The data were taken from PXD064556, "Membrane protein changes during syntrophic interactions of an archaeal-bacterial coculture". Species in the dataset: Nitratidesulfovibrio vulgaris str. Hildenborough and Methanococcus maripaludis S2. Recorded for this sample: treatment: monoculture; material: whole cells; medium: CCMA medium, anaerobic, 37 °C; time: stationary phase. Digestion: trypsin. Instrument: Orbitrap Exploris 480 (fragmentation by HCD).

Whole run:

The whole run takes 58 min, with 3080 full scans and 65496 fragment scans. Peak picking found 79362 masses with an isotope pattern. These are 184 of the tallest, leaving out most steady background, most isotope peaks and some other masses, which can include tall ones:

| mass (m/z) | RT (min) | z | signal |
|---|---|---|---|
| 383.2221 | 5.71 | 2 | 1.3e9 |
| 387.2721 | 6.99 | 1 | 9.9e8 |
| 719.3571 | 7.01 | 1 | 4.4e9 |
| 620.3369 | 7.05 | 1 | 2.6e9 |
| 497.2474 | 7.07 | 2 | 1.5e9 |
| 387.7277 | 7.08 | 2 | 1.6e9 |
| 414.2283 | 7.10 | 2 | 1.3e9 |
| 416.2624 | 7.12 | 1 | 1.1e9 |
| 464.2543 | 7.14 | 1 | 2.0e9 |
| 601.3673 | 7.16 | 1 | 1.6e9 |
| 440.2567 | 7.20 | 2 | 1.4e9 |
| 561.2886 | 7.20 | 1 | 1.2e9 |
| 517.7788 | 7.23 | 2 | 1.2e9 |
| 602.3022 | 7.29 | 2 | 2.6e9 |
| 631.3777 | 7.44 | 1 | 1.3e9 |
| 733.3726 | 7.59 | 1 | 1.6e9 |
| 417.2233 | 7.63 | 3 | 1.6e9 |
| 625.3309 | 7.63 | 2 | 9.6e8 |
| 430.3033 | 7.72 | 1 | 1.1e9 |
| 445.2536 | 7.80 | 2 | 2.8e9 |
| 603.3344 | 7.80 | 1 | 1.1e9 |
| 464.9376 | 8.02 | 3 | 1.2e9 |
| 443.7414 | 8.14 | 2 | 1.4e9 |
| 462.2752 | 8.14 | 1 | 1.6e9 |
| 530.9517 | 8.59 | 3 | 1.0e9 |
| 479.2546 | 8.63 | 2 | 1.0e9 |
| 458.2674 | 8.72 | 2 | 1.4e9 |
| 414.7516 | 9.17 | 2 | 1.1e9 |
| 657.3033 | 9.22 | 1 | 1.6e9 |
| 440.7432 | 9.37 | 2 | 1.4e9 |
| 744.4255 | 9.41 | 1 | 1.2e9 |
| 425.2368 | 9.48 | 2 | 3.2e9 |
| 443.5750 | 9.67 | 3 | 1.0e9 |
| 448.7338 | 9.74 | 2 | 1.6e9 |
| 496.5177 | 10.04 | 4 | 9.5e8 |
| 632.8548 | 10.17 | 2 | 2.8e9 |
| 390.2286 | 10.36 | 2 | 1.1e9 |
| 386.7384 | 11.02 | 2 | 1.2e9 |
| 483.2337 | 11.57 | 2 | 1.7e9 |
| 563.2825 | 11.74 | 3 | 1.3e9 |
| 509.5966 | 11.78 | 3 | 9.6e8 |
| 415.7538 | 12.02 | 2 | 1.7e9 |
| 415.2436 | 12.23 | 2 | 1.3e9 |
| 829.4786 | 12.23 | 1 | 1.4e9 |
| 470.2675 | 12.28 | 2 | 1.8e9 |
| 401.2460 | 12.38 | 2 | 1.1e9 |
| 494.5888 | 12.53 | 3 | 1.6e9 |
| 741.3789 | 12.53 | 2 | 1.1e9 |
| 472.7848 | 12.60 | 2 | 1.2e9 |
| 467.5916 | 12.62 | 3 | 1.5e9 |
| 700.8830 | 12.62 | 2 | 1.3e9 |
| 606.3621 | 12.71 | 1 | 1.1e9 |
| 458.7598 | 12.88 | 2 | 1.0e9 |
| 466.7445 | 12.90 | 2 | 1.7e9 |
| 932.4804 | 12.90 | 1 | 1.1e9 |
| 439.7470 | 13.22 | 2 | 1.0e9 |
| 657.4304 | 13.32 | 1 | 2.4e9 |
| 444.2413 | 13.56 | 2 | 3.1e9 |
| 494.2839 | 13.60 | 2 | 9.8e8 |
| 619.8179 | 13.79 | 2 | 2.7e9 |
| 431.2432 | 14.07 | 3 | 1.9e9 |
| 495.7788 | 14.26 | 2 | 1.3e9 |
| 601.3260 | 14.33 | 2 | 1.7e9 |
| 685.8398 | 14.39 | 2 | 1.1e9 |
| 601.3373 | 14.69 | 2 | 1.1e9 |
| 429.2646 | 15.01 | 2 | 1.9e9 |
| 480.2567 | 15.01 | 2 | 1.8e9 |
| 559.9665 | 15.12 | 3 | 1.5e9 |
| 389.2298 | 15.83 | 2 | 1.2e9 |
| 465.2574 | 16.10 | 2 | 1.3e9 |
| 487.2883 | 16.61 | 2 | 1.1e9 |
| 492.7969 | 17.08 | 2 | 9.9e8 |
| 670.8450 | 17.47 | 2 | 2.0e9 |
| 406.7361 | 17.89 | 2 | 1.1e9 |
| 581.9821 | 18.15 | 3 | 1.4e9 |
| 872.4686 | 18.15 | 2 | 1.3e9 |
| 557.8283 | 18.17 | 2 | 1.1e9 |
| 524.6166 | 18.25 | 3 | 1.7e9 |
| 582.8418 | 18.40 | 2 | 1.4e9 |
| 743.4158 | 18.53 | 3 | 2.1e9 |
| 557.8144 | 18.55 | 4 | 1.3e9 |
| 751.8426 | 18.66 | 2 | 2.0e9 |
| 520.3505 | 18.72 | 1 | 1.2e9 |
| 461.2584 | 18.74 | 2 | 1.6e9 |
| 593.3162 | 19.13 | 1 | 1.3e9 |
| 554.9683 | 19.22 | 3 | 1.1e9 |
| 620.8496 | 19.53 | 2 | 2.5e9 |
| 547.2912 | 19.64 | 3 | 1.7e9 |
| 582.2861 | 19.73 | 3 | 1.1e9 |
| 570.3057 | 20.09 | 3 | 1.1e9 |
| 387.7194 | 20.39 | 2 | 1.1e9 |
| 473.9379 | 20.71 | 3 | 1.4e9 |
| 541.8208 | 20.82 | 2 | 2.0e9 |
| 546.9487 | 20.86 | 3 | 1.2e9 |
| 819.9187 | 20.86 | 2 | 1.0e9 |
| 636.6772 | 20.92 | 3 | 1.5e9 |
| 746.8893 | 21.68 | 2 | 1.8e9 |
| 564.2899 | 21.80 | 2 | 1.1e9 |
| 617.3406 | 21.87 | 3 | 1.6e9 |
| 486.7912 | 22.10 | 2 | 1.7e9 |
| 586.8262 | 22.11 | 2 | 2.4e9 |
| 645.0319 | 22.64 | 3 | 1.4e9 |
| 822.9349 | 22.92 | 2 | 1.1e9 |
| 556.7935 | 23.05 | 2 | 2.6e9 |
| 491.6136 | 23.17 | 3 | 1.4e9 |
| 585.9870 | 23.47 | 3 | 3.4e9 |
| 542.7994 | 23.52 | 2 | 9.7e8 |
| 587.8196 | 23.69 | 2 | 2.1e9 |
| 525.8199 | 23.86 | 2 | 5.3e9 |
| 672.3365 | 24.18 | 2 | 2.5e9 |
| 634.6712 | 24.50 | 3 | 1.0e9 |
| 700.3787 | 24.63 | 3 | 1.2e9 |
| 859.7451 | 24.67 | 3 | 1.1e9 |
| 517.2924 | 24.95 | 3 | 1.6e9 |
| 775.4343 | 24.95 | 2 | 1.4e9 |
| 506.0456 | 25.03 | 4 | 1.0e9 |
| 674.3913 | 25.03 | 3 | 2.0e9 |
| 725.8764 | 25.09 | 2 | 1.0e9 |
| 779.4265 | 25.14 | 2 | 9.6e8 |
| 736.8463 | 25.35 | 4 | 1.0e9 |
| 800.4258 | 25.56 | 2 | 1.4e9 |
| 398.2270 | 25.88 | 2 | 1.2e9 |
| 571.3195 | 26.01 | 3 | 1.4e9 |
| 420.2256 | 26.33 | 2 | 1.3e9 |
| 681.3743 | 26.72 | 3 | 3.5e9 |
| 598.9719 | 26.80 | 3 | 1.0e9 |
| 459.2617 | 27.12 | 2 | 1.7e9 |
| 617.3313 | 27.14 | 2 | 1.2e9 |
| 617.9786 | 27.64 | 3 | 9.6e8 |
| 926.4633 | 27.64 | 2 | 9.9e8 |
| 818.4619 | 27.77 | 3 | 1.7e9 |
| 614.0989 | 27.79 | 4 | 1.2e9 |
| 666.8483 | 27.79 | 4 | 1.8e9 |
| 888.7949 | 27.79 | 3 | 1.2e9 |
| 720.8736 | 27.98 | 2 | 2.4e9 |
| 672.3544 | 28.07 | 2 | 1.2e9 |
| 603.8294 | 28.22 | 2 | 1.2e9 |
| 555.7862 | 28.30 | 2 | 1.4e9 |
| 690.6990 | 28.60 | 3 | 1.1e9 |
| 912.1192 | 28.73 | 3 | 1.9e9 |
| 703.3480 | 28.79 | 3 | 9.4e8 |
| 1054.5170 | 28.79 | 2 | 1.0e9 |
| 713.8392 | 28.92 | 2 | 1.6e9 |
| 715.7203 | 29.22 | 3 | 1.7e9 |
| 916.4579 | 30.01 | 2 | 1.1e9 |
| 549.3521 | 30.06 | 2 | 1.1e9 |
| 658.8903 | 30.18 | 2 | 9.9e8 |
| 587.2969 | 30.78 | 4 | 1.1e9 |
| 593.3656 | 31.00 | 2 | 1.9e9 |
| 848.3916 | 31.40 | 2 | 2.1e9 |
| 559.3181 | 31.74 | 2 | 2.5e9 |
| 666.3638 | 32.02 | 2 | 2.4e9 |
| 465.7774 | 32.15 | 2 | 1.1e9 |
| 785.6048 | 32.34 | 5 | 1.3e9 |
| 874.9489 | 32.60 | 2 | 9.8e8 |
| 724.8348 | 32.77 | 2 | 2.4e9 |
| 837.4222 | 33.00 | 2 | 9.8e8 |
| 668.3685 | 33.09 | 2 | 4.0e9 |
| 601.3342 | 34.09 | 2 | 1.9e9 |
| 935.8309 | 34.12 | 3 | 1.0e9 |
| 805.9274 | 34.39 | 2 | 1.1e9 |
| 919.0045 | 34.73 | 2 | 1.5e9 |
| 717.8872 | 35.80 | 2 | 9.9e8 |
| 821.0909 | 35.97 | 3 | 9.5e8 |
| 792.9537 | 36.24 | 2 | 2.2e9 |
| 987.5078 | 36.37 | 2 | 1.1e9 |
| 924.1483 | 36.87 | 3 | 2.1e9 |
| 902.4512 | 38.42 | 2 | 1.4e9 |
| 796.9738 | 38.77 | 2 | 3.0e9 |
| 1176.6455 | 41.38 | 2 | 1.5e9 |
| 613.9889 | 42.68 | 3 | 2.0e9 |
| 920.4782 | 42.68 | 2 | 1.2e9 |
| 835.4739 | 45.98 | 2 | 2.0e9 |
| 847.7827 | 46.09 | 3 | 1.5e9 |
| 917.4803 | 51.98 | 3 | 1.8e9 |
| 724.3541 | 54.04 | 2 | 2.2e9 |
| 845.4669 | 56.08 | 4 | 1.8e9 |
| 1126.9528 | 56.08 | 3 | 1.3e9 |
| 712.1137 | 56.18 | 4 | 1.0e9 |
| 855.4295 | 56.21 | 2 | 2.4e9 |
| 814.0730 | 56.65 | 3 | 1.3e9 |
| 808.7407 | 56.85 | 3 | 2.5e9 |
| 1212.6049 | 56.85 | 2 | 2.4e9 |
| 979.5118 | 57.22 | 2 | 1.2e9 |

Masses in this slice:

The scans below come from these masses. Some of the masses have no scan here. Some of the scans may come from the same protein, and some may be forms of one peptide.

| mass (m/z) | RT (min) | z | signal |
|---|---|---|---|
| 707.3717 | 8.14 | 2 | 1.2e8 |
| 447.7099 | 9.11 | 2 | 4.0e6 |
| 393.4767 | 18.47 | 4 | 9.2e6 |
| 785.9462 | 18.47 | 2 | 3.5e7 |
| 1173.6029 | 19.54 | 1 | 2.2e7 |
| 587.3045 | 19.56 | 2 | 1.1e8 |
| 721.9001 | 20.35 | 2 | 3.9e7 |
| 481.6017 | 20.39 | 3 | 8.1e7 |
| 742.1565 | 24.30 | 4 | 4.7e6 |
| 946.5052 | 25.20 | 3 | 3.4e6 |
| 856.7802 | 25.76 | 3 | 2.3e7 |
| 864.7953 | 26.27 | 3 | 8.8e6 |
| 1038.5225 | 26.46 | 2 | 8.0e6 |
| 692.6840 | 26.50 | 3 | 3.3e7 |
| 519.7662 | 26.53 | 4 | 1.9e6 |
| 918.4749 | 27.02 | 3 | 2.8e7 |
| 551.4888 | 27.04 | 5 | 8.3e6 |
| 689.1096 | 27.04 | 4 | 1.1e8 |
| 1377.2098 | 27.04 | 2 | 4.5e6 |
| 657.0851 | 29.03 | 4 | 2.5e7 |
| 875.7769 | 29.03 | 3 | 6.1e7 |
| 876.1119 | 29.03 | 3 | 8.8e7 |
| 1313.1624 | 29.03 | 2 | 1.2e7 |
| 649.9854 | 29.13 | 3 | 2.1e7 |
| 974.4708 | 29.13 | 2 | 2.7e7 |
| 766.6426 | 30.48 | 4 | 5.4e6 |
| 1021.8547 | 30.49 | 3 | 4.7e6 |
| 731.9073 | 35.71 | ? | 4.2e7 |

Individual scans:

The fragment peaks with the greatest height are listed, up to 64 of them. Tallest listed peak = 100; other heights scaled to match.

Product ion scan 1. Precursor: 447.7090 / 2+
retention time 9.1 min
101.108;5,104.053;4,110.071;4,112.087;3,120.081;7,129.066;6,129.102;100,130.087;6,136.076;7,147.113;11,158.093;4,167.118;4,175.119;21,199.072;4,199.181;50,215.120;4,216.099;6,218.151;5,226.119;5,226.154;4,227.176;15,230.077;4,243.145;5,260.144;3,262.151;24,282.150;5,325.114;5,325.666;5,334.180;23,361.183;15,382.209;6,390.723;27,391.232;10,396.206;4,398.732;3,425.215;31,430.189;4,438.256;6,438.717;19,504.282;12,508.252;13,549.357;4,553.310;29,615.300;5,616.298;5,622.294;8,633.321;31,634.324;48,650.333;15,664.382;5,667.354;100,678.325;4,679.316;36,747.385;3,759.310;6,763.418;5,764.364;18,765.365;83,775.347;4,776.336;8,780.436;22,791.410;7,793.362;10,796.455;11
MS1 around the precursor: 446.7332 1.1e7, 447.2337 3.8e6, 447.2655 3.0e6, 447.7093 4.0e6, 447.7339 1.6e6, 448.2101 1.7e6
Shortlist:
1) TNGNFGER (confidence 90%)
Source protein: Aspartate aminotransferase (aspC, Q6M080)
Annotated peaks: 112.087 immonium R-NH3; 120.081 immonium F; 158.093 y1-NH3; 175.119 y1; 199.072 b2-NH3; 216.099 b2; 361.183 y3; 508.252 y4; 622.294 y5; 679.316 y6; 775.347 y7-H2O; 776.336 y7-NH3; 793.362 y7

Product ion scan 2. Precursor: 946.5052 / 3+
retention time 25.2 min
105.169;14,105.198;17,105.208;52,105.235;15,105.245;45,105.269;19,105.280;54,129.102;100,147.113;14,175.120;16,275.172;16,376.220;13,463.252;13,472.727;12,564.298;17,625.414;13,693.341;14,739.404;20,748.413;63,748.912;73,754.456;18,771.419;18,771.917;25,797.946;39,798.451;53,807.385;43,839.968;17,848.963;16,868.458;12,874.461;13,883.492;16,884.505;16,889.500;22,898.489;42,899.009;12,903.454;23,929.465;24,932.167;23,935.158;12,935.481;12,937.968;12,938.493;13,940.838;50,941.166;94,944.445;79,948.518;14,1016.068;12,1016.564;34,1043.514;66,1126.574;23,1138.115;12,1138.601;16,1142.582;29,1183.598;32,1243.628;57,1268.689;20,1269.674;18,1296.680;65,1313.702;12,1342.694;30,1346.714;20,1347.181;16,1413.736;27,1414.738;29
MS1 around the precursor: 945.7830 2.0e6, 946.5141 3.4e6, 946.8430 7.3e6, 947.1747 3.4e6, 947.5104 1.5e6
Shortlist:
1) LRELLEENEGIKAVTVVHNETSTGAK (confidence 99%)
Source protein: Aspartate aminotransferase (aspC, Q6M080)
Annotated peaks: 129.102 y1-H2O; 147.113 y1; 275.172 y3; 376.220 y4; 463.252 y5; 472.727 y9++; 564.298 y6; 693.341 y7; 739.404 b13-H2O++; 748.413 b13++; 748.912 b13++ 13C; 754.456 b6; 771.419 y15++; 771.917 y15++ 13C; 797.946 b14++; 798.451 b14++ 13C; 807.385 y8; 883.492 b7; 889.500 b16-NH3++; 940.838 p-NH3+++; 941.166 p-NH3+++ 13C; 944.445 y9; 1016.068 b18++; 1043.514 y10; 1126.574 b9; 1142.582 y11; 1183.598 b10; 1243.628 y12; 1268.689 a11; 1296.680 b11; 1342.694 y13; 1413.736 y14; 1414.738 y14 13C

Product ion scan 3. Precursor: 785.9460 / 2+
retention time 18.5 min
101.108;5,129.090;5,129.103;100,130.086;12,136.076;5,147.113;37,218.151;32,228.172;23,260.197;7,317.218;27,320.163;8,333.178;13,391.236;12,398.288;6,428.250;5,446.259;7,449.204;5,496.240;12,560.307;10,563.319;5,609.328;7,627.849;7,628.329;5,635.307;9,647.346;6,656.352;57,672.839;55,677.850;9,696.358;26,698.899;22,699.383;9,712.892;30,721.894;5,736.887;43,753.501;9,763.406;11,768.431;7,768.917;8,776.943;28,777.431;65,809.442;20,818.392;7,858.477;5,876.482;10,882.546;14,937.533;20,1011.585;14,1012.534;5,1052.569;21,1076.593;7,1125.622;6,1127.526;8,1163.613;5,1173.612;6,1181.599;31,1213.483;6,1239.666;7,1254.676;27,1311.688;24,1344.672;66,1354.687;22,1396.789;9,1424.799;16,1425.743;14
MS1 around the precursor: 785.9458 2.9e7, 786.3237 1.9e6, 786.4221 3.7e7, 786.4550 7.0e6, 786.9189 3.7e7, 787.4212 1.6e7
Shortlist:
1) KLRELLEENEGIK (confidence 99%)
Source protein: Aspartate aminotransferase (aspC, Q6M080)
Annotated peaks: 101.108 a1; 129.103 y1-H2O; 130.086 y1-NH3; 147.113 y1; 260.197 y2; 317.218 y3; 398.288 b3; 428.250 y4-H2O; 446.259 y4; 560.307 y5; 563.319 b9++; 627.849 b10++; 647.346 b11-H2O++; 656.352 b11++; 712.892 b12++; 721.894 y12++; 753.501 b6; 776.943 p-H2O++; 777.431 p-NH3++; 818.392 y7; 882.546 b7; 1011.585 b8; 1125.622 b9; 1173.612 y10; 1254.676 b10; 1311.688 b11; 1396.789 a12; 1424.799 b12; 1425.743 y12-NH3
Probably mixed in: VKYEDKISLYDAK [z=2] - 218.151 y2; 228.172 b2; 333.178 y3; 391.236 b3; 496.240 y4; 609.328 y5; 635.307 b5; 696.358 y6; 763.406 b6; 809.442 y7; 876.482 b7; 937.533 y8; 1052.569 y9; 1239.666 b10; 1344.672 y11; 1354.687 b11

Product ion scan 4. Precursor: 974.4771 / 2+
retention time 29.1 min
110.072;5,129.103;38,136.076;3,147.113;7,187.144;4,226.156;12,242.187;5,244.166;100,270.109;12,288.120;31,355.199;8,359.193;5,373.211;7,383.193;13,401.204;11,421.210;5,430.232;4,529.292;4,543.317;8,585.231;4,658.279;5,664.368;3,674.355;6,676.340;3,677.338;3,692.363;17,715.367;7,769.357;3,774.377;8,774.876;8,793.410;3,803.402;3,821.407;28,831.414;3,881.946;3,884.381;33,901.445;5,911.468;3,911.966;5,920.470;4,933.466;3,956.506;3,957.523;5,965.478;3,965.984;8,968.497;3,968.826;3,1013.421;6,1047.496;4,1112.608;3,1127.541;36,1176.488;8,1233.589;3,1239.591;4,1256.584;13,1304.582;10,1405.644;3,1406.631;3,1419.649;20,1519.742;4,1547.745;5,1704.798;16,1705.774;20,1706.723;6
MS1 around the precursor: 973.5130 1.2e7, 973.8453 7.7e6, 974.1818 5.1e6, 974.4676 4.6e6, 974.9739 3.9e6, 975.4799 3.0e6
Shortlist:
1) ADTIKYEPEWGDLADPK (confidence 99%)
Source protein: Aspartate aminotransferase (aspC, Q6M080)
Annotated peaks: 129.103 y1-H2O; 136.076 immonium Y; 147.113 y1; 226.156 y2-H2O; 242.187 internal IK; 244.166 y2; 270.109 b3-H2O; 288.120 b3; 359.193 y3; 373.211 a4; 383.193 b4-H2O; 401.204 b4; 421.210 internal KYE; 430.232 y4; 543.317 y5; 585.231 internal PEWGD; 664.368 a6; 674.355 b6-H2O; 692.363 b6; 715.367 y7; 774.377 y13++; 774.876 y13++ 13C; 793.410 a7; 803.402 b7-H2O; 821.407 b7; 901.445 y8; 965.478 p-H2O++; 1047.496 b9; 1127.541 y10; 1233.589 b10; 1256.584 y11; 1405.644 b12; 1419.649 y12; 1547.745 y13; 1704.798 b15

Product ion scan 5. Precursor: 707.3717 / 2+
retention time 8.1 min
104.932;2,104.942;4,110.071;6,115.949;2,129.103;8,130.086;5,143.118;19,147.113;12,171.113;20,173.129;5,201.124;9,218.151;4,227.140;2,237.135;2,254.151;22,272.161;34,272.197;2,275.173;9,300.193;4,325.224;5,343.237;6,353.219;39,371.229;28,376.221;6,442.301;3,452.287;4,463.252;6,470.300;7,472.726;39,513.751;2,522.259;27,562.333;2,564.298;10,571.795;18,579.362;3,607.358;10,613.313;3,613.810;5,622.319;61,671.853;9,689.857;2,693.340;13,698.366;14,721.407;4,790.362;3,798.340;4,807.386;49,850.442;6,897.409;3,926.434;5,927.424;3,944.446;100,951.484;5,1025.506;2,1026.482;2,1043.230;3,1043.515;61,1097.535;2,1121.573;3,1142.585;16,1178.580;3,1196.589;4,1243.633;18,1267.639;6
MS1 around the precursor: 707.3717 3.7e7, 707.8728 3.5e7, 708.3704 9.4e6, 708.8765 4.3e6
Relative to scan 2, this peptide measures about 1423.76 Da lighter. Recurring here: that scan's y6, y7, y8, y9, y9++, y10, y11 and y12.
Shortlist:
1) AVTVVHNETSTGAK (confidence 99%)
Source protein: Aspartate aminotransferase (aspC, Q6M080)
Annotated peaks: 110.071 immonium H; 129.103 y1-H2O; 130.086 y1-NH3; 143.118 a2; 147.113 y1; 171.113 b2; 201.124 y2-NH3; 218.151 y2; 237.135 internal VH; 254.151 b3-H2O; 272.161 b3; 275.173 y3; 300.193 internal VTV; 343.237 a4; 353.219 b4-H2O; 371.229 b4; 376.221 y4; 442.301 a5; 452.287 b5-H2O; 463.252 y5; 470.300 b5; 472.726 y9++; 513.751 y10-NH3++; 522.259 y10++; 564.298 y6; 571.795 y11++; 579.362 a6; 607.358 b6; 613.313 y12-H2O++; 613.810 y12-NH3++; 622.319 y12++; 671.853 y13++; 693.340 y7; 698.366 p-H2O++; 721.407 b7; 790.362 y8-NH3; 807.386 y8; 850.442 b8; 926.434 y9-H2O; 927.424 y9-NH3; 944.446 y9; 951.484 b9; 1025.506 y10-H2O; 1026.482 y10-NH3; 1043.515 y10; 1121.573 b11-H2O; 1142.585 y11; 1178.580 b12-H2O; 1196.589 b12; 1243.633 y12; 1267.639 b13

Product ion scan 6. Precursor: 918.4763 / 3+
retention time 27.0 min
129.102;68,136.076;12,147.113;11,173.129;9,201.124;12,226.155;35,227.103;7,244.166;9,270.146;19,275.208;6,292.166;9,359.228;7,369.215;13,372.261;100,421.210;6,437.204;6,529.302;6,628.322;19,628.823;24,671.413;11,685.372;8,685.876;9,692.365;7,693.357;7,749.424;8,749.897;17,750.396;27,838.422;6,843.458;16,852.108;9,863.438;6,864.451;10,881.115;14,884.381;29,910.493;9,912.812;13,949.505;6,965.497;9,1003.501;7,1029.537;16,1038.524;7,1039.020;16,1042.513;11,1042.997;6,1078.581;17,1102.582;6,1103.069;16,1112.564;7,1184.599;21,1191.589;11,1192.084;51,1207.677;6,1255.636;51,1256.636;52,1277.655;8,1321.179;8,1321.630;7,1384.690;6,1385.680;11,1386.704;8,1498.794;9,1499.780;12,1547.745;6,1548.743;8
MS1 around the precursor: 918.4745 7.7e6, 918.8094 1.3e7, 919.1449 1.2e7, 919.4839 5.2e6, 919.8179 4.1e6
Shortlist:
1) ISSVYKADTIKYEPEWGDLADPKK (confidence 99%)
Source protein: Aspartate aminotransferase (aspC, Q6M080)
Annotated peaks: 129.102 y1-H2O; 136.076 immonium Y; 147.113 y1; 173.129 a2; 201.124 b2; 226.155 internal PK; 227.103 internal EP; 270.146 b3-H2O; 275.208 y2; 292.166 internal YK; 369.215 b4-H2O; 372.261 y3; 421.210 internal KYE; 437.204 internal SSVY; 628.322 y11++; 628.823 y11++ 13C; 671.413 y6; 685.372 b12++; 685.876 b12++ 13C; 749.424 b7; 749.897 b13++; 750.396 b13++ 13C; 838.422 y14++; 843.458 y8; 864.451 b8; 912.812 p-NH3+++; 965.497 b9; 1029.537 y9; 1038.524 y18++; 1039.020 y18++ 13C; 1078.581 b10; 1102.582 y19++; 1191.589 b21++; 1255.636 y11; 1256.636 y11 13C; 1384.690 y12; 1498.794 b13; 1547.745 y13; 1548.743 y13 13C

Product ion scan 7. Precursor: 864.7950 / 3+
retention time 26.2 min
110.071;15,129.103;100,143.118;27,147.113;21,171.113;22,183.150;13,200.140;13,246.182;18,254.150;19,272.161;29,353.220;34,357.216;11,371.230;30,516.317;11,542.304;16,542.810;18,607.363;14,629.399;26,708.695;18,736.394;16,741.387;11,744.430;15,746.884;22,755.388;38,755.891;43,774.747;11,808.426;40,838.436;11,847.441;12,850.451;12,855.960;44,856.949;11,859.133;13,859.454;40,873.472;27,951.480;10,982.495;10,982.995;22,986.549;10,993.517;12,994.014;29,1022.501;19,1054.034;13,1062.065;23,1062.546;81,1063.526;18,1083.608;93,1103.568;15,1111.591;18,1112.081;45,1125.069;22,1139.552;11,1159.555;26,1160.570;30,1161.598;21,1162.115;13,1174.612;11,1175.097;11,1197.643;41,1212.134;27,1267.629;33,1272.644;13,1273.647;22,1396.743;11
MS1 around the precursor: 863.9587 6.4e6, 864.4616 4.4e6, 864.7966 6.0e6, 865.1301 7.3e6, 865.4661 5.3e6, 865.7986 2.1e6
Against scan 5, this peptide measures about 1178.63 Da heavier. Shared peaks include scan 5's b2, b3, b4, b6, b8, b9, b13 and y1. Shifted by that mass, divided by the ion's charge: scan 5's y10++ to 1111.591 (y21++ here).
Shortlist:
1) AVTVVHNETSTGAKNPIEDLGNVVK (confidence 99%)
Source protein: Aspartate aminotransferase (aspC, Q6M080)
Annotated peaks: 110.071 immonium H; 129.103 y1-H2O; 143.118 a2; 147.113 y1; 171.113 b2; 200.140 internal AK; 246.182 y2; 254.150 b3-H2O; 272.161 b3; 353.220 b4-H2O; 371.230 b4; 516.317 y5; 542.304 y10++; 542.810 y10++ 13C; 607.363 b6; 629.399 y6; 744.430 y7; 746.884 b15-NH3++; 755.388 b15++; 755.891 b15++ 13C; 850.451 b8; 859.133 p-NH3+++; 873.472 y8; 951.480 b9; 982.495 b19++; 982.995 b19++ 13C; 986.549 y9; 993.517 y19++; 994.014 y19++ 13C; 1083.608 y10; 1111.591 y21++; 1197.643 y11; 1267.629 b13

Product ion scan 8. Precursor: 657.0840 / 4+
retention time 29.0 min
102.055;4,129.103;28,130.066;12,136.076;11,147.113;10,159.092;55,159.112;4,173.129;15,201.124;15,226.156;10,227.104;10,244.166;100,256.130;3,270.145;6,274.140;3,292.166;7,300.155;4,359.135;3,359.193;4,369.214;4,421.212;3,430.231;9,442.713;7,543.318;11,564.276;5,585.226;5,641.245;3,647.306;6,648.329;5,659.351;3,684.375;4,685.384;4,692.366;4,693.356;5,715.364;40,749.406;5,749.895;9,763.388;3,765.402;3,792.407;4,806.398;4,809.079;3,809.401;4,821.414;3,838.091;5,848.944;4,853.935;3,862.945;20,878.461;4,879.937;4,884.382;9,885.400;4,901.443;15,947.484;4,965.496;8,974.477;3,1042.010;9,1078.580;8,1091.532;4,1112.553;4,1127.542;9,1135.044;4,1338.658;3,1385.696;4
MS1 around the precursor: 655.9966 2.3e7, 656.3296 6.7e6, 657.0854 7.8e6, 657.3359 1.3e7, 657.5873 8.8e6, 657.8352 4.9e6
Relative to scan 6, this peptide measures about 128.10 Da lighter. Shared peaks include that scan's b2, b9, b10, b13++ and y1. Moved by the same mass: that scan's y3 to 244.166 (y2 here), y6 to 543.318 (y5 here), y8 to 715.364 (y7 here), y9 to 901.443 (y8 here), y11 to 1127.542 (y10 here).
Shortlist:
1) ISSVYKADTIKYEPEWGDLADPK (confidence 99%)
Source protein: Aspartate aminotransferase (aspC, Q6M080)
Annotated peaks: 102.055 immonium E; 129.103 y1-H2O; 136.076 immonium Y; 147.113 y1; 159.092 immonium W; 173.129 a2; 201.124 b2; 226.156 y2-H2O; 227.104 internal EP; 244.166 y2; 256.130 internal SSV-H2O; 270.145 b3-H2O; 274.140 internal SSV; 292.166 internal YK; 300.155 internal DLA; 359.135 internal WGD; 359.193 y3; 369.214 b4-H2O; 421.212 internal KYE; 430.231 y4; 442.713 y8-NH3++; 543.318 y5; 564.276 y10++; 715.364 y7; 749.895 b13++; 809.079 y21+++; 838.091 y22+++; 853.935 b15-H2O++; 862.945 b15++; 901.443 y8; 947.484 b9-H2O; 965.496 b9; 974.477 y17++; 1042.010 b18++; 1078.580 b10; 1127.542 y10

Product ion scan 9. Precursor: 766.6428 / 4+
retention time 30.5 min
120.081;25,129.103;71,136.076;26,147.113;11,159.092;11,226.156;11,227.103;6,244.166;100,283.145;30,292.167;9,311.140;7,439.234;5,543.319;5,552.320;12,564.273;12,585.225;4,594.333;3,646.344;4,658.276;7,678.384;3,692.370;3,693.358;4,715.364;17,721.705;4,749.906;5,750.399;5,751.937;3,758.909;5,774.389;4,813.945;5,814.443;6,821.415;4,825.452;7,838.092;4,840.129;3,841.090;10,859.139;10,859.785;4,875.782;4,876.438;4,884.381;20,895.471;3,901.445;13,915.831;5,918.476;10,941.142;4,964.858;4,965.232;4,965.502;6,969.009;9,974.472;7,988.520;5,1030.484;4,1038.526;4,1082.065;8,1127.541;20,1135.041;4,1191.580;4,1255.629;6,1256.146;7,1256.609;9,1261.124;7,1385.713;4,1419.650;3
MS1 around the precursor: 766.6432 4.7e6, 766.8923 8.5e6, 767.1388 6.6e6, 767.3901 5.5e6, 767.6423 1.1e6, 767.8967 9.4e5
Relative to scan 8, this peptide measures about 438.24 Da heavier. Recurring here: that scan's y2, y5, y7, y8, y10, y10++, y17++ and y22+++. Shifted by that mass, divided by the ion's charge: scan 8's b13++ to 969.009 (b16++ here), b15++ to 1082.065 (b18++ here), b18++ to 1261.124 (b21++ here).
Shortlist:
1) FYKISSVYKADTIKYEPEWGDLADPK (confidence 99%)
Source protein: Aspartate aminotransferase (aspC, Q6M080)
Annotated peaks: 120.081 immonium F; 129.103 y1-H2O; 136.076 immonium Y; 147.113 y1; 159.092 immonium W; 226.156 y2-H2O; 227.103 internal EP; 244.166 y2; 283.145 a2; 292.167 internal YK; 311.140 b2; 439.234 b3; 543.319 y5; 552.320 b4; 564.273 y10++; 594.333 b10++; 646.344 b16+++; 693.358 b12-H2O++; 715.364 y7; 721.705 b18+++; 749.906 b13-H2O++; 750.399 b13-NH3++; 758.909 b13++; 813.945 b14-H2O++; 814.443 b14-NH3++; 825.452 b7; 838.092 y22+++; 841.090 b21+++; 875.782 y23+++; 895.471 b15-H2O++; 901.445 y8; 918.476 y24+++; 969.009 b16++; 974.472 y17++; 988.520 b8; 1030.484 y9; 1038.526 y18++; 1082.065 b18++; 1127.541 y10; 1256.609 y22++; 1261.124 b21++; 1385.713 b12-H2O; 1419.650 y12

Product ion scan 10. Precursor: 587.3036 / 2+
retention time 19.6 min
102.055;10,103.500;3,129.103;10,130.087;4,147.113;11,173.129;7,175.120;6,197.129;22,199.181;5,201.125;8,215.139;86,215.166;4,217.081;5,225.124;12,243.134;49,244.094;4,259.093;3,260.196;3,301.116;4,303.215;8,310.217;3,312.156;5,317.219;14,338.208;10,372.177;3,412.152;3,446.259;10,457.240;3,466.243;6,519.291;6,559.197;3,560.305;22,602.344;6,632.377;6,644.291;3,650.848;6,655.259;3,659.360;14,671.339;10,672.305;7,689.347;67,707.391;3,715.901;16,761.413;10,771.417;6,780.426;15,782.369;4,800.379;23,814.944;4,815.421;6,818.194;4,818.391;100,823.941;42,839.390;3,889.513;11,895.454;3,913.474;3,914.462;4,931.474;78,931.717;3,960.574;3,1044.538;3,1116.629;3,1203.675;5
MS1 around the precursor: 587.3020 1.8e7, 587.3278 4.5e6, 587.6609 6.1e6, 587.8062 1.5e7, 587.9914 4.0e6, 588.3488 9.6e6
Compared with scan 3, this peptide measures about 397.28 Da lighter. Shared peaks include scan 3's y1, y2, y3, y4, y5 and y7.
Shortlist:
1) ELLEENEGIK (confidence 99%)
Source protein: Aspartate aminotransferase (aspC, Q6M080)
Annotated peaks: 102.055 a1; 129.103 y1-H2O; 130.087 y1-NH3; 147.113 y1; 215.139 a2; 225.124 b2-H2O; 243.134 b2; 244.094 internal EN; 259.093 internal EE; 260.196 y2; 301.116 internal NEG; 317.219 y3; 338.208 b3-H2O; 372.177 internal LEE; 446.259 y4; 457.240 y8-H2O++; 466.243 y8++; 560.305 y5; 671.339 y6-H2O; 689.347 y6; 800.379 y7-H2O; 818.391 y7; 931.474 y8
Probably mixed in: ISELNSNIKELSEKR [z=3] - 175.120 y1; 201.125 b2; 303.215 y2; 519.291 y4; 632.377 y5; 761.413 y6; 889.513 y7; 1203.675 y10

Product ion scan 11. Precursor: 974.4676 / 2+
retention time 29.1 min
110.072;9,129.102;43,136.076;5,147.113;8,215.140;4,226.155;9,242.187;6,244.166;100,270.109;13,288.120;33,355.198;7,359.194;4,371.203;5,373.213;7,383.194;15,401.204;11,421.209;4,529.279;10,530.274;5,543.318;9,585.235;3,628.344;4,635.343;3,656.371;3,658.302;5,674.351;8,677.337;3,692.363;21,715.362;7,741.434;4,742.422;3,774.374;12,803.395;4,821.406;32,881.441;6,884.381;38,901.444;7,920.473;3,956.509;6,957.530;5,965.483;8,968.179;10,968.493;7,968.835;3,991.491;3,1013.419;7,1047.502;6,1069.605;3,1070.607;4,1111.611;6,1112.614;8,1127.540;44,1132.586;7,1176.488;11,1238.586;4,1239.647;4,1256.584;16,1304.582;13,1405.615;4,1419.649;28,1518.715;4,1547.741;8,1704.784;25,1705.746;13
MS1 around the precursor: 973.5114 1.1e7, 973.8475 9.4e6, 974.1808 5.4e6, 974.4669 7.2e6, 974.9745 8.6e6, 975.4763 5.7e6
Same precursor as scan 4 and at about the same time. The peaks in common include that scan's y5, y7, y8, y10, y11, y12, y13 and y13++.
Shortlist:
1) ADTIKYEPEWGDLADPK (confidence 90%)
Source protein: Aspartate aminotransferase (aspC, Q6M080)
Annotated peaks: 129.102 y1-H2O; 136.076 immonium Y; 147.113 y1; 215.140 internal TI; 226.155 y2-H2O; 242.187 internal IK; 244.166 y2; 270.109 b3-H2O; 288.120 b3; 359.194 y3; 383.194 b4-H2O; 401.204 b4; 421.209 internal KYE; 543.318 y5; 585.235 internal PEWGD; 674.351 b6-H2O; 692.363 b6; 715.362 y7; 774.374 y13++; 803.395 b7-H2O; 821.406 b7; 881.441 y15++; 901.444 y8; 1047.502 b9; 1127.540 y10; 1256.584 y11; 1419.649 y12; 1518.715 b13; 1547.741 y13; 1704.784 b15
Probably mixed in: KSLNNVTAQLMAYDEKGDVVLVSAHSK [z=3] - 371.203 y3; 628.344 y6; 656.371 b6; 1069.605 b10; 1111.611 y11

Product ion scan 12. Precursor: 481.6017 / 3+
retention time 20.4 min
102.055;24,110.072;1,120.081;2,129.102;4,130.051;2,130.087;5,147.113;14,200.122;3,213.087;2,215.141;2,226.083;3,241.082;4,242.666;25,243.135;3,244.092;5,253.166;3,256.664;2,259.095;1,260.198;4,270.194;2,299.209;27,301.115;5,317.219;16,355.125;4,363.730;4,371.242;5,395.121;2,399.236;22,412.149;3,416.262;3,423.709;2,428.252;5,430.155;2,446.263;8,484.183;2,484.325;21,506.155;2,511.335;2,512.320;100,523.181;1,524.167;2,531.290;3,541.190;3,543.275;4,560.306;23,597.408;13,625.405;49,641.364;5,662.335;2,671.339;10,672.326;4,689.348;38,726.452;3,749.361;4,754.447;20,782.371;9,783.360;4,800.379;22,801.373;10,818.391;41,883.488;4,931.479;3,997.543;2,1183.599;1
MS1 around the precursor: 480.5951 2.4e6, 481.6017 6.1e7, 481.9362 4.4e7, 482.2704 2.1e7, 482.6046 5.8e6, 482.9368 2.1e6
Compared with scan 3, the neutral mass is about 128.09 Da lighter. The peaks in common include scan 3's y1, y2, y3, y4, y5 and y7. Shifted by that mass: scan 3's b3 to 270.194 (b2 here), b6 to 625.405 (b5 here), b7 to 754.447 (b6 here), b8 to 883.488 (b7 here), b11 to 1183.599 (b10 here).
Shortlist:
1) LRELLEENEGIK (confidence 99%)
Source protein: Aspartate aminotransferase (aspC, Q6M080)
Annotated peaks: 102.055 immonium E; 129.102 y1-H2O; 130.087 y1-NH3; 147.113 y1; 200.122 b3++; 215.141 internal EL-CO; 226.083 internal EN-H2O; 241.082 internal EE-H2O; 243.135 internal EL; 244.092 internal EN; 253.166 b2-NH3; 256.664 b4++; 259.095 internal EE; 260.198 y2; 270.194 b2; 299.209 y3-H2O; 301.115 internal NEG; 317.219 y3; 371.242 a3; 399.236 b3; 428.252 y4-H2O; 430.155 internal ENEG; 446.263 y4; 484.325 a4; 512.320 b4; 543.275 y5-NH3; 560.306 y5; 597.408 a5; 625.405 b5; 671.339 y6-H2O; 672.326 y6-NH3; 689.348 y6; 726.452 a6; 754.447 b6; 800.379 y7-H2O; 818.391 y7; 883.488 b7; 931.479 y8; 1183.599 b10

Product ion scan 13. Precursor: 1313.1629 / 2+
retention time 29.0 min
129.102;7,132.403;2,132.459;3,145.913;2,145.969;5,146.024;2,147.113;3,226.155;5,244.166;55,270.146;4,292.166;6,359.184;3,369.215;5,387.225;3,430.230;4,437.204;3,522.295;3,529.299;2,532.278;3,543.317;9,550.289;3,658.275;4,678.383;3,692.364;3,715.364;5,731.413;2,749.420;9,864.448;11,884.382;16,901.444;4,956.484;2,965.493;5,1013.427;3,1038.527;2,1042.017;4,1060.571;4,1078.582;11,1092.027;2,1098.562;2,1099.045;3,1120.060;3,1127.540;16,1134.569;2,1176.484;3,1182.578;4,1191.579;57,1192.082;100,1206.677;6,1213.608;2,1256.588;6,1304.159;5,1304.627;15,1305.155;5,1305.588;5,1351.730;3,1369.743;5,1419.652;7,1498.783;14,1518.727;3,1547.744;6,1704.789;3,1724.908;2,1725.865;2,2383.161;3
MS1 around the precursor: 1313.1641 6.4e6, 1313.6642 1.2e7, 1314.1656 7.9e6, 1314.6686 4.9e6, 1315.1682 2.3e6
The same neutral mass as scan 8, in a different charge state and at about the same time. Shared peaks include that scan's b18++, y1, y2, y4, y5, y7, y8 and y10.
Shortlist:
1) ISSVYKADTIKYEPEWGDLADPK (confidence 99%)
Source protein: Aspartate aminotransferase (aspC, Q6M080)
Annotated peaks: 129.102 y1-H2O; 147.113 y1; 226.155 y2-H2O; 244.166 y2; 270.146 b3-H2O; 292.166 internal YK; 369.215 b4-H2O; 387.225 b4; 430.230 y4; 437.204 internal SSVY; 522.295 a5; 532.278 b5-H2O; 543.317 y5; 550.289 b5; 678.383 b6; 715.364 y7; 731.413 b7-H2O; 749.420 b7; 864.448 b8; 901.444 y8; 965.493 b9; 1038.527 y18++; 1042.017 b18++; 1060.571 b10-H2O; 1078.582 b10; 1098.562 b19++; 1120.060 y19++; 1127.540 y10; 1182.578 b21-H2O++; 1191.579 b21++; 1192.082 b21++ 13C; 1206.677 b11; 1256.588 y11; 1304.159 p-H2O++; 1351.730 b12-H2O; 1369.743 b12; 1419.652 y12; 1498.783 b13; 1547.744 y13

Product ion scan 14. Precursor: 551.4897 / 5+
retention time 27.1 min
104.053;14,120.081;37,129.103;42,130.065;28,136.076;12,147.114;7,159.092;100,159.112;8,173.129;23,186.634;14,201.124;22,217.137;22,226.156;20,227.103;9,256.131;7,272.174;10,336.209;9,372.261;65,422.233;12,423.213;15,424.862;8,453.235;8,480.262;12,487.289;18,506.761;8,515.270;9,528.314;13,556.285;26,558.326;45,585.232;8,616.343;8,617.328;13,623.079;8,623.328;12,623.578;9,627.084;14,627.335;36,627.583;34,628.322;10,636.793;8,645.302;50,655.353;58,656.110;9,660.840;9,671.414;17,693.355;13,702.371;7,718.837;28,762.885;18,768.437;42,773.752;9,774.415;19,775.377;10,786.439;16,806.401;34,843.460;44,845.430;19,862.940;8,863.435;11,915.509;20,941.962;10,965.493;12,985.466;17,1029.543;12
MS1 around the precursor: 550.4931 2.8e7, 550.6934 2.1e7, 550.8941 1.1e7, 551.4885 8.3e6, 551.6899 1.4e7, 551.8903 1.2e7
The same neutral mass as scan 6, at another charge and at about the same time. The peaks in common include that scan's b2, b9, y1, y3, y6, y8, y9 and y11++.
Shortlist:
1) ISSVYKADTIKYEPEWGDLADPKK (confidence 90%)
Source protein: Aspartate aminotransferase (aspC, Q6M080)
Annotated peaks: 129.103 y1-H2O; 136.076 immonium Y; 147.114 y1; 159.092 immonium W; 173.129 a2; 186.634 y3++; 201.124 b2; 336.209 y6++; 372.261 y3; 422.233 y8++; 487.289 y4; 506.761 y9-NH3++; 515.270 y9++; 558.326 y5; 585.232 internal PEWGD; 628.322 y11++; 671.414 y6; 786.439 y7; 843.460 y8; 862.940 b15++; 863.435 b15++ 13C; 965.493 b9; 1029.543 y9
Probably mixed in: NRADVVLFWGSNPMHAHPR [z=4] - 272.174 y2; 556.285 b5; 617.328 y5; 655.353 b6; 768.437 b7; 915.509 b8

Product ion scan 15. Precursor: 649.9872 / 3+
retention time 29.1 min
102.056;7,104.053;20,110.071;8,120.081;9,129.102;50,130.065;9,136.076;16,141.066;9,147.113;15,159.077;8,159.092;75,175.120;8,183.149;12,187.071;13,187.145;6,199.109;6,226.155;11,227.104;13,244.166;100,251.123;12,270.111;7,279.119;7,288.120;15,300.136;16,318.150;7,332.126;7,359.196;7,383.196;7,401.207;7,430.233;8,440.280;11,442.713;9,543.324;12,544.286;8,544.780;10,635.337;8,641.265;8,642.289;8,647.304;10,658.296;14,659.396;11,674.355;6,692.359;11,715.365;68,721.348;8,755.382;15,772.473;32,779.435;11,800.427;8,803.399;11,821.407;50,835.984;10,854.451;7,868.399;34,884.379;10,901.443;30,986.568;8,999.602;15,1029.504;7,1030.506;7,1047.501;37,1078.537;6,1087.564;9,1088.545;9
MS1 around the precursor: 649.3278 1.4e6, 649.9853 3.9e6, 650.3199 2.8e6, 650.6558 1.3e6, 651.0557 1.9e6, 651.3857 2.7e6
Same neutral mass as scan 4, in a different charge state and at about the same time. Shared peaks include that scan's b7, b9, y1, y2, y3, y4, y7 and y8.
Shortlist:
1) ADTIKYEPEWGDLADPK (confidence 99%)
Source protein: Aspartate aminotransferase (aspC, Q6M080)
Annotated peaks: 102.056 immonium E; 129.102 y1-H2O; 136.076 immonium Y; 147.113 y1; 159.077 a2; 159.092 immonium W; 187.071 b2; 199.109 internal EP-CO; 226.155 y2-H2O; 227.104 internal EP; 244.166 y2; 270.111 b3-H2O; 288.120 b3; 359.196 y3; 383.196 b4-H2O; 401.207 b4; 430.233 y4; 442.713 y8-NH3++; 674.355 b6-H2O; 692.359 b6; 715.365 y7; 803.399 b7-H2O; 821.407 b7; 901.443 y8; 1047.501 b9

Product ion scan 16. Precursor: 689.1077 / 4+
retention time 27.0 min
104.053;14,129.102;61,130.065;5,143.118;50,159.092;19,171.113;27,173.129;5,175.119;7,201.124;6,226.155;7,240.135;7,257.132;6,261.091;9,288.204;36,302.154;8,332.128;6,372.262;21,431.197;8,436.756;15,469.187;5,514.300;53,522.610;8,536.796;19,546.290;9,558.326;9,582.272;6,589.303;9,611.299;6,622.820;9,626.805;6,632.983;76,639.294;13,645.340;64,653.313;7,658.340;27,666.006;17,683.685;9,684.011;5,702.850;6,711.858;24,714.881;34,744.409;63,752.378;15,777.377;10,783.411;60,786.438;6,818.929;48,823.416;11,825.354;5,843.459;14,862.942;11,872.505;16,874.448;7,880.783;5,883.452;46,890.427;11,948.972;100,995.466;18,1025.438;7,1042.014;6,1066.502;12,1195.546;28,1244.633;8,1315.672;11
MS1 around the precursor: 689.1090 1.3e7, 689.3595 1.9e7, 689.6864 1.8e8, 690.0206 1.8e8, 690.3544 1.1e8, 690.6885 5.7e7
The same neutral mass as scan 6, in a different charge state and at about the same time. Recurring here: scan 6's b2, y3 and y8.
Shortlist:
1) ISSVYKADTIKYEPEWGDLADPKK (confidence 90%)
Source protein: Aspartate aminotransferase (aspC, Q6M080)
Annotated peaks: 129.102 y1-H2O; 159.092 immonium W; 173.129 a2; 201.124 b2; 372.262 y3; 558.326 y5; 786.438 y7; 843.459 y8; 862.942 b15++; 880.783 y23+++; 1042.014 b18++
Probably mixed in: AVMEAHLAGDAEKVMPEIR [z=3] - 171.113 b2; 175.119 y1; 288.204 y2; 302.154 b3; 431.197 b4; 514.300 y4; 639.294 b6; 645.340 y5; 744.409 y6; 752.378 b7; 823.416 b8; 872.505 y7; 995.466 b10; 1066.502 b11; 1195.546 b12; 1244.633 y11; 1315.672 y12

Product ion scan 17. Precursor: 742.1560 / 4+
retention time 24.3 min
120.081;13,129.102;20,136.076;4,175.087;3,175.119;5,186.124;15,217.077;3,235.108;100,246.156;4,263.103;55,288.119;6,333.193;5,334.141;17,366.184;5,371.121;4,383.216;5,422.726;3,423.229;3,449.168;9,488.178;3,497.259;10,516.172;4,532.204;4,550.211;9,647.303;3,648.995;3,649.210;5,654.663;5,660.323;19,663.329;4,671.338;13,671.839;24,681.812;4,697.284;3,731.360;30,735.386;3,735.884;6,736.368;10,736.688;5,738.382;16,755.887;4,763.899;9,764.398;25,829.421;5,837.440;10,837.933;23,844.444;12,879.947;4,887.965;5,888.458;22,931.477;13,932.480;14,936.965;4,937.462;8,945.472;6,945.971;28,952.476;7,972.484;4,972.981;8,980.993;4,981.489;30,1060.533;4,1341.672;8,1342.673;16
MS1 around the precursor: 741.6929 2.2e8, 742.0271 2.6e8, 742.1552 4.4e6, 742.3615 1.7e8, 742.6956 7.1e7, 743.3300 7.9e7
Shortlist: no peptide assigned
A peptide near this m/z would explain some peaks: DFADTFGKPANQSLAYNHAR [z=3] - 175.119 y1; 246.156 y2; 263.103 b2; 334.141 b3; 383.216 y3; 449.168 b4; 497.259 y4; 550.211 b5; 660.323 y5; 697.284 b6; 731.360 y6; 844.444 y7; 931.477 y8; 1341.672 y12

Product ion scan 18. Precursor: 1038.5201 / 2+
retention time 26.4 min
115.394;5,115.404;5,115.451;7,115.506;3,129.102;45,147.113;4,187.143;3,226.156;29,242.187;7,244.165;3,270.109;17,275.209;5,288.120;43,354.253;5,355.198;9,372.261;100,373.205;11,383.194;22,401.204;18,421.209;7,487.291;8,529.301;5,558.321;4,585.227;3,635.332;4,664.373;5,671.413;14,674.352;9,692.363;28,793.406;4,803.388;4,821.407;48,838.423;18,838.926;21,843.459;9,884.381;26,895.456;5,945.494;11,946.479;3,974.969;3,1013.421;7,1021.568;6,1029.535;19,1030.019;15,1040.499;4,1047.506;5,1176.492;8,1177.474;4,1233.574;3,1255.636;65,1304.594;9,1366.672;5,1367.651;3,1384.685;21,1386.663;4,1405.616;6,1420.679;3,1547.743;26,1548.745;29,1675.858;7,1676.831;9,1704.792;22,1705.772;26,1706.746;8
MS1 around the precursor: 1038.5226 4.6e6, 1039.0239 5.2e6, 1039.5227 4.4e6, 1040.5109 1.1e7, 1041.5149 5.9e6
Compared with scan 15, the neutral mass is about 128.09 Da heavier. Recurring here: that scan's b3, b4, b6, b7, b9 and y1. Moved by the same mass: that scan's y2 to 372.261 (y3 here), y3 to 487.291 (y4 here), y4 to 558.321 (y5 here), y7 to 843.459 (y8 here), y8 to 1029.535 (y9 here).
Shortlist:
1) ADTIKYEPEWGDLADPKK (confidence 99%)
Source protein: Aspartate aminotransferase (aspC, Q6M080)
Annotated peaks: 129.102 y1-H2O; 147.113 y1; 226.156 internal PK; 242.187 internal IK; 270.109 b3-H2O; 275.209 y2; 288.120 b3; 354.253 y3-H2O; 372.261 y3; 383.194 b4-H2O; 401.204 b4; 421.209 internal KYE; 487.291 y4; 529.301 b5; 558.321 y5; 664.373 a6; 671.413 y6; 674.352 b6-H2O; 692.363 b6; 793.406 a7; 803.388 b7-H2O; 821.407 b7; 838.423 y14++; 838.926 y14++ 13C; 843.459 y8; 945.494 y16++; 1029.535 y9; 1030.019 p-NH3++; 1047.506 b9; 1233.574 b10; 1255.636 y11; 1366.672 y12-H2O; 1367.651 y12-NH3; 1384.685 y12; 1405.616 b12; 1547.743 y13; 1548.745 y13 13C; 1704.792 b15

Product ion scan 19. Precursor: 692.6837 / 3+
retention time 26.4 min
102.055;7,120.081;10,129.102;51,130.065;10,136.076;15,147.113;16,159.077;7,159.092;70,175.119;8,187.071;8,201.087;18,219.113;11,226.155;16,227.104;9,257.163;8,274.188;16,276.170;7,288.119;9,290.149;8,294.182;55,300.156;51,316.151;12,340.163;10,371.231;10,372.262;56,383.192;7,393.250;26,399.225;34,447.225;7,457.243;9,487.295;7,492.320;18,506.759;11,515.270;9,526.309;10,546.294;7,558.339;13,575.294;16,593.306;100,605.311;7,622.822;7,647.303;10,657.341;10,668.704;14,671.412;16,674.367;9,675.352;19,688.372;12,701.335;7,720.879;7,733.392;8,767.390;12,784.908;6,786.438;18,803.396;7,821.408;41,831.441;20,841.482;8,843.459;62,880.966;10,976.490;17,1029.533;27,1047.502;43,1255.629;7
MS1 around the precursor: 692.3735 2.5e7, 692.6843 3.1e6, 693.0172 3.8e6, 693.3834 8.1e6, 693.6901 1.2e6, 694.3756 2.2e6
The same neutral mass as scan 18, at another charge and at about the same time. Shared peaks include that scan's b9, y1, y3, y4, y6, y8, y9 and y11.
Shortlist:
1) ADTIKYEPEWGDLADPKK (confidence 99%)
Source protein: Aspartate aminotransferase (aspC, Q6M080)
Annotated peaks: 102.055 immonium E; 129.102 y1-H2O; 136.076 immonium Y; 147.113 y1; 159.077 a2; 159.092 immonium W; 187.071 b2; 288.119 b3; 300.156 internal DLA; 372.262 y3; 383.192 b4-H2O; 487.295 y4; 506.759 y9-NH3++; 515.270 y9++; 671.412 y6; 786.438 y7; 803.396 b7-H2O; 821.408 b7; 843.459 y8; 1029.533 y9; 1047.502 b9; 1255.629 y11

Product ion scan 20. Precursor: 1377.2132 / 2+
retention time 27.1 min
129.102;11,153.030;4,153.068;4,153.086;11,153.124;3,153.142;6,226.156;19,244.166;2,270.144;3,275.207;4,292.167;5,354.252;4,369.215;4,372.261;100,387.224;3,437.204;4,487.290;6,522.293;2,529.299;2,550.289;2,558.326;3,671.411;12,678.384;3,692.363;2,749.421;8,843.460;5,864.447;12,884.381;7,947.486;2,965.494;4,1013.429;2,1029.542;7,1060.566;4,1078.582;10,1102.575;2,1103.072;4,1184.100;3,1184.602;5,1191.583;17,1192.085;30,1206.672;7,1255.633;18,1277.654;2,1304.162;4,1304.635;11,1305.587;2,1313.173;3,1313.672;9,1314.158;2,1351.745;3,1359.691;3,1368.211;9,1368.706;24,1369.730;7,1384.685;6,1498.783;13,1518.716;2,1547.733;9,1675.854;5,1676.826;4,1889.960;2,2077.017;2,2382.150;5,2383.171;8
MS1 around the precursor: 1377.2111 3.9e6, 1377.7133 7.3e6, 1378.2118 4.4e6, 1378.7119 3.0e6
The same neutral mass as scan 14, at another charge and at about the same time. Recurring here: that scan's b9, y3, y4, y5, y6, y8 and y9.
Shortlist:
1) ISSVYKADTIKYEPEWGDLADPKK (confidence 99%)
Source protein: Aspartate aminotransferase (aspC, Q6M080)
Annotated peaks: 129.102 y1-H2O; 226.156 internal PK; 270.144 b3-H2O; 275.207 y2; 292.167 internal YK; 354.252 y3-H2O; 369.215 b4-H2O; 372.261 y3; 387.224 b4; 437.204 internal SSVY; 487.290 y4; 522.293 a5; 550.289 b5; 558.326 y5; 671.411 y6; 678.384 b6; 749.421 b7; 843.460 y8; 864.447 b8; 947.486 b9-H2O; 965.494 b9; 1029.542 y9; 1060.566 b10-H2O; 1078.582 b10; 1102.575 y19++; 1103.072 y19++ 13C; 1184.100 y20++; 1184.602 y20++ 13C; 1191.583 b21++; 1192.085 b21++ 13C; 1206.672 b11; 1255.633 y11; 1304.162 b23++; 1368.211 p-H2O++; 1368.706 p-NH3++; 1369.730 b12; 1384.685 y12; 1498.783 b13; 1547.733 y13; 1889.960 y16; 2382.150 b21; 2383.171 b21 13C

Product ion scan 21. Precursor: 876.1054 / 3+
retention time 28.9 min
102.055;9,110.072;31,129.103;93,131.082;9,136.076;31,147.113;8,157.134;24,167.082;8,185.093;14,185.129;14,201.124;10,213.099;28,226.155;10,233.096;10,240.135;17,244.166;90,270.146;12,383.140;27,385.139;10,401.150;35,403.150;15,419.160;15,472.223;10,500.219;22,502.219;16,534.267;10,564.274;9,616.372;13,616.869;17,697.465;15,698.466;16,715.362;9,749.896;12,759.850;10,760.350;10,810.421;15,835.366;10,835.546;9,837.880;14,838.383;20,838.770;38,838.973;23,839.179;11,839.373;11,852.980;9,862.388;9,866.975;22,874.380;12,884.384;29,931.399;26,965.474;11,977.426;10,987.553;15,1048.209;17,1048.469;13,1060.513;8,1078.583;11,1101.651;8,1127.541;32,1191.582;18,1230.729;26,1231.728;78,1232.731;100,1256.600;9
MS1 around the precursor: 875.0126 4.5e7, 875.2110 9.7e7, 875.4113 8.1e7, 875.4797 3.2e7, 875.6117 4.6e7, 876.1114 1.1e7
Shortlist:
1) ISSVYKADTIKYEPEWGDLADPK selected as M+1 (confidence 90%)
Source protein: Aspartate aminotransferase (aspC, Q6M080)
Annotated peaks: 102.055 immonium E; 129.103 y1-H2O; 136.076 immonium Y; 147.113 y1; 201.124 b2; 226.155 y2-H2O; 244.166 y2; 270.146 b3-H2O; 472.223 internal WGDL; 564.274 y10++; 715.362 y7; 749.896 b13++; 965.474 y17-H2O++; 1078.583 b10; 1127.541 y10; 1191.582 b21++

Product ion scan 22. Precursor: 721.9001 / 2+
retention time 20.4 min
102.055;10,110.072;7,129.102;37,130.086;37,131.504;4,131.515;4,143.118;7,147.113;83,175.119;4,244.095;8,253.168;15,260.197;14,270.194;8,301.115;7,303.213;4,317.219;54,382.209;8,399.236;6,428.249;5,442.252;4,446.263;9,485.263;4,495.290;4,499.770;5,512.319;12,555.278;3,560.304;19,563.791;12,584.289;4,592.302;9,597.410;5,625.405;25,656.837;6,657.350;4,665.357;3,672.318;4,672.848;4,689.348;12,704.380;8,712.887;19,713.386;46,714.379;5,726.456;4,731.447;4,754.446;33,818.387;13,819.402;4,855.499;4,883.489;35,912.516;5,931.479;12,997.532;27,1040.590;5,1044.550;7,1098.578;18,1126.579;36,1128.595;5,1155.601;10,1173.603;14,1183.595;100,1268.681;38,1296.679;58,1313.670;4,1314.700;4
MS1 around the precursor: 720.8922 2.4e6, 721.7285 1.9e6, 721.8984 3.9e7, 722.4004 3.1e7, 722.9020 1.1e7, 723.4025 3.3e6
The same neutral mass as scan 12, at another charge and at about the same time. The peaks in common include that scan's y1, y2, y3, y4, y5, y6, y7 and y8.
Shortlist:
1) LRELLEENEGIK (confidence 99%)
Source protein: Aspartate aminotransferase (aspC, Q6M080)
Annotated peaks: 102.055 immonium E; 129.102 y1-H2O; 130.086 y1-NH3; 147.113 y1; 244.095 internal EN; 253.168 b2-NH3; 260.197 y2; 270.194 b2; 301.115 internal NEG; 317.219 y3; 382.209 b3-NH3; 399.236 b3; 428.249 y4-H2O; 442.252 b7++; 446.263 y4; 485.263 internal ELLE; 495.290 b4-NH3; 512.319 b4; 555.278 b9-NH3++; 560.304 y5; 563.791 b9++; 592.302 b10++; 597.410 a5; 625.405 b5; 656.837 y11-NH3++; 665.357 y11++; 672.318 y6-NH3; 689.348 y6; 712.887 p-H2O++; 713.386 p-NH3++; 726.456 a6; 754.446 b6; 818.387 y7; 855.499 a7; 883.489 b7; 931.479 y8; 997.532 b8; 1044.550 y9; 1098.578 a9; 1126.579 b9; 1155.601 y10-H2O; 1173.603 y10; 1183.595 b10; 1268.681 a11; 1296.679 b11

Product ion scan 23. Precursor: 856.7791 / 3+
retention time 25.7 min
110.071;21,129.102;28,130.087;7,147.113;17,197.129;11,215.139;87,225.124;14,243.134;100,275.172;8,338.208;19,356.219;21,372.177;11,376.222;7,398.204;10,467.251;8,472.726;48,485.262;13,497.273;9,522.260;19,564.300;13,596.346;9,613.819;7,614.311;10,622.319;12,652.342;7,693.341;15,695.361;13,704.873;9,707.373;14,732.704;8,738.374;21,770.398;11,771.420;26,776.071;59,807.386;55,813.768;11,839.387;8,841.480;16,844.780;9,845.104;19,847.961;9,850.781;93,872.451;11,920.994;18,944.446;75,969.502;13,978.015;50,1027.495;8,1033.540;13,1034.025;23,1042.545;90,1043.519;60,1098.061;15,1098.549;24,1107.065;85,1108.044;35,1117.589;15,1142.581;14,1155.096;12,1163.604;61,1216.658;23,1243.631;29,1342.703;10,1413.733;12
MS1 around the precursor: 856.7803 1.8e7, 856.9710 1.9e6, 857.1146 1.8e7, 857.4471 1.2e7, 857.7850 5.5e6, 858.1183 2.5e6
Relative to scan 2, this peptide measures about 269.18 Da lighter. Shared peaks include that scan's y9, y9++, y10, y11, y12, y13, y14 and y15++. Moved by the same mass, divided by the ion's charge: scan 2's b7 to 614.311 (b5 here), b11 to 1027.495 (b9 here), b13++ to 613.819 (b11++ here).
Shortlist:
1) ELLEENEGIKAVTVVHNETSTGAK (confidence 99%)
Source protein: Aspartate aminotransferase (aspC, Q6M080)
Annotated peaks: 110.071 immonium H; 129.102 y1-H2O; 130.087 y1-NH3; 147.113 y1; 215.139 a2; 225.124 b2-H2O; 243.134 b2; 275.172 y3; 338.208 b3-H2O; 356.219 b3; 372.177 internal LEE; 376.222 y4; 467.251 b4-H2O; 472.726 y9++; 485.262 b4; 522.260 y10++; 564.300 y6; 613.819 b11++; 614.311 b5; 622.319 y12++; 693.341 y7; 704.873 b13-H2O++; 707.373 y14++; 738.374 y21+++; 771.420 y15++; 776.071 y22+++; 807.386 y8; 813.768 y23+++; 839.387 b7-H2O; 847.961 y17-NH3++; 850.781 p-H2O+++; 920.994 y18++; 944.446 y9; 969.502 y19-NH3++; 978.015 y19++; 1027.495 b9; 1033.540 y20-H2O++; 1034.025 y20-NH3++; 1042.545 y20++; 1043.519 y10; 1098.061 y21-H2O++; 1098.549 y21-NH3++; 1107.065 y21++; 1142.581 y11; 1155.096 y22-NH3++; 1163.604 y22++; 1243.631 y12; 1342.703 y13; 1413.733 y14

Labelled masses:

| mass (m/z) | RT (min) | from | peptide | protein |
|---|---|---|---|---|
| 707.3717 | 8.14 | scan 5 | AVTVVHNETSTGAK | aspC |
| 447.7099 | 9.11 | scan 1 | TNGNFGER | aspC |
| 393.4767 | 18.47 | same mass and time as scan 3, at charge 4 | KLRELLEENEGIK | aspC |
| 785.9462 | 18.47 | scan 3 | KLRELLEENEGIK | aspC |
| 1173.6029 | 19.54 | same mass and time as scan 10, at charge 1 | ELLEENEGIK | aspC |
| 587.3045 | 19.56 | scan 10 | ELLEENEGIK | aspC |
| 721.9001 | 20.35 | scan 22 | LRELLEENEGIK | aspC |
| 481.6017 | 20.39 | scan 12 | LRELLEENEGIK | aspC |
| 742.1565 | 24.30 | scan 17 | not assigned | - |
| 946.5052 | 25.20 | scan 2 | LRELLEENEGIKAVTVVHNETSTGAK | aspC |
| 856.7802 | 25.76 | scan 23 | ELLEENEGIKAVTVVHNETSTGAK | aspC |
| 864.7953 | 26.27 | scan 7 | AVTVVHNETSTGAKNPIEDLGNVVK | aspC |
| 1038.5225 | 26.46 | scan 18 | ADTIKYEPEWGDLADPKK | aspC |
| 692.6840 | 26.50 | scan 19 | ADTIKYEPEWGDLADPKK | aspC |
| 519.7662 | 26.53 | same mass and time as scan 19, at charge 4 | ADTIKYEPEWGDLADPKK | aspC |
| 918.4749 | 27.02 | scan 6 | ISSVYKADTIKYEPEWGDLADPKK | aspC |
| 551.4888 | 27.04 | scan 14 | ISSVYKADTIKYEPEWGDLADPKK | aspC |
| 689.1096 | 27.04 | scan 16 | ISSVYKADTIKYEPEWGDLADPKK | aspC |
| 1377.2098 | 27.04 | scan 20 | ISSVYKADTIKYEPEWGDLADPKK | aspC |
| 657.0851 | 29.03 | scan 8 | ISSVYKADTIKYEPEWGDLADPK | aspC |
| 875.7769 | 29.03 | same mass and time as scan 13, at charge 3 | ISSVYKADTIKYEPEWGDLADPK | aspC |
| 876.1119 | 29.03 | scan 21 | ISSVYKADTIKYEPEWGDLADPK selected as M+1 | aspC |
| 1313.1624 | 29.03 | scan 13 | ISSVYKADTIKYEPEWGDLADPK | aspC |
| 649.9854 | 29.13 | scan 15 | ADTIKYEPEWGDLADPK | aspC |
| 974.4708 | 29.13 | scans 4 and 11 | ADTIKYEPEWGDLADPK | aspC |
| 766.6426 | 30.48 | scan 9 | FYKISSVYKADTIKYEPEWGDLADPK | aspC |
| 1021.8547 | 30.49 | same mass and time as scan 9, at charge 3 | FYKISSVYKADTIKYEPEWGDLADPK | aspC |
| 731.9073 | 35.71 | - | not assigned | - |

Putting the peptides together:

- Scans 1, 2, 3, 4, 5, 6, 7, 8, 9, 10, 11, 12, 13, 14, 15, 16, 18, 19, 20, 21, 22 and 23: 13 peptides of Aspartate aminotransferase (aspC, Q6M080). These scans cover residues 88-159 of its 382 residues.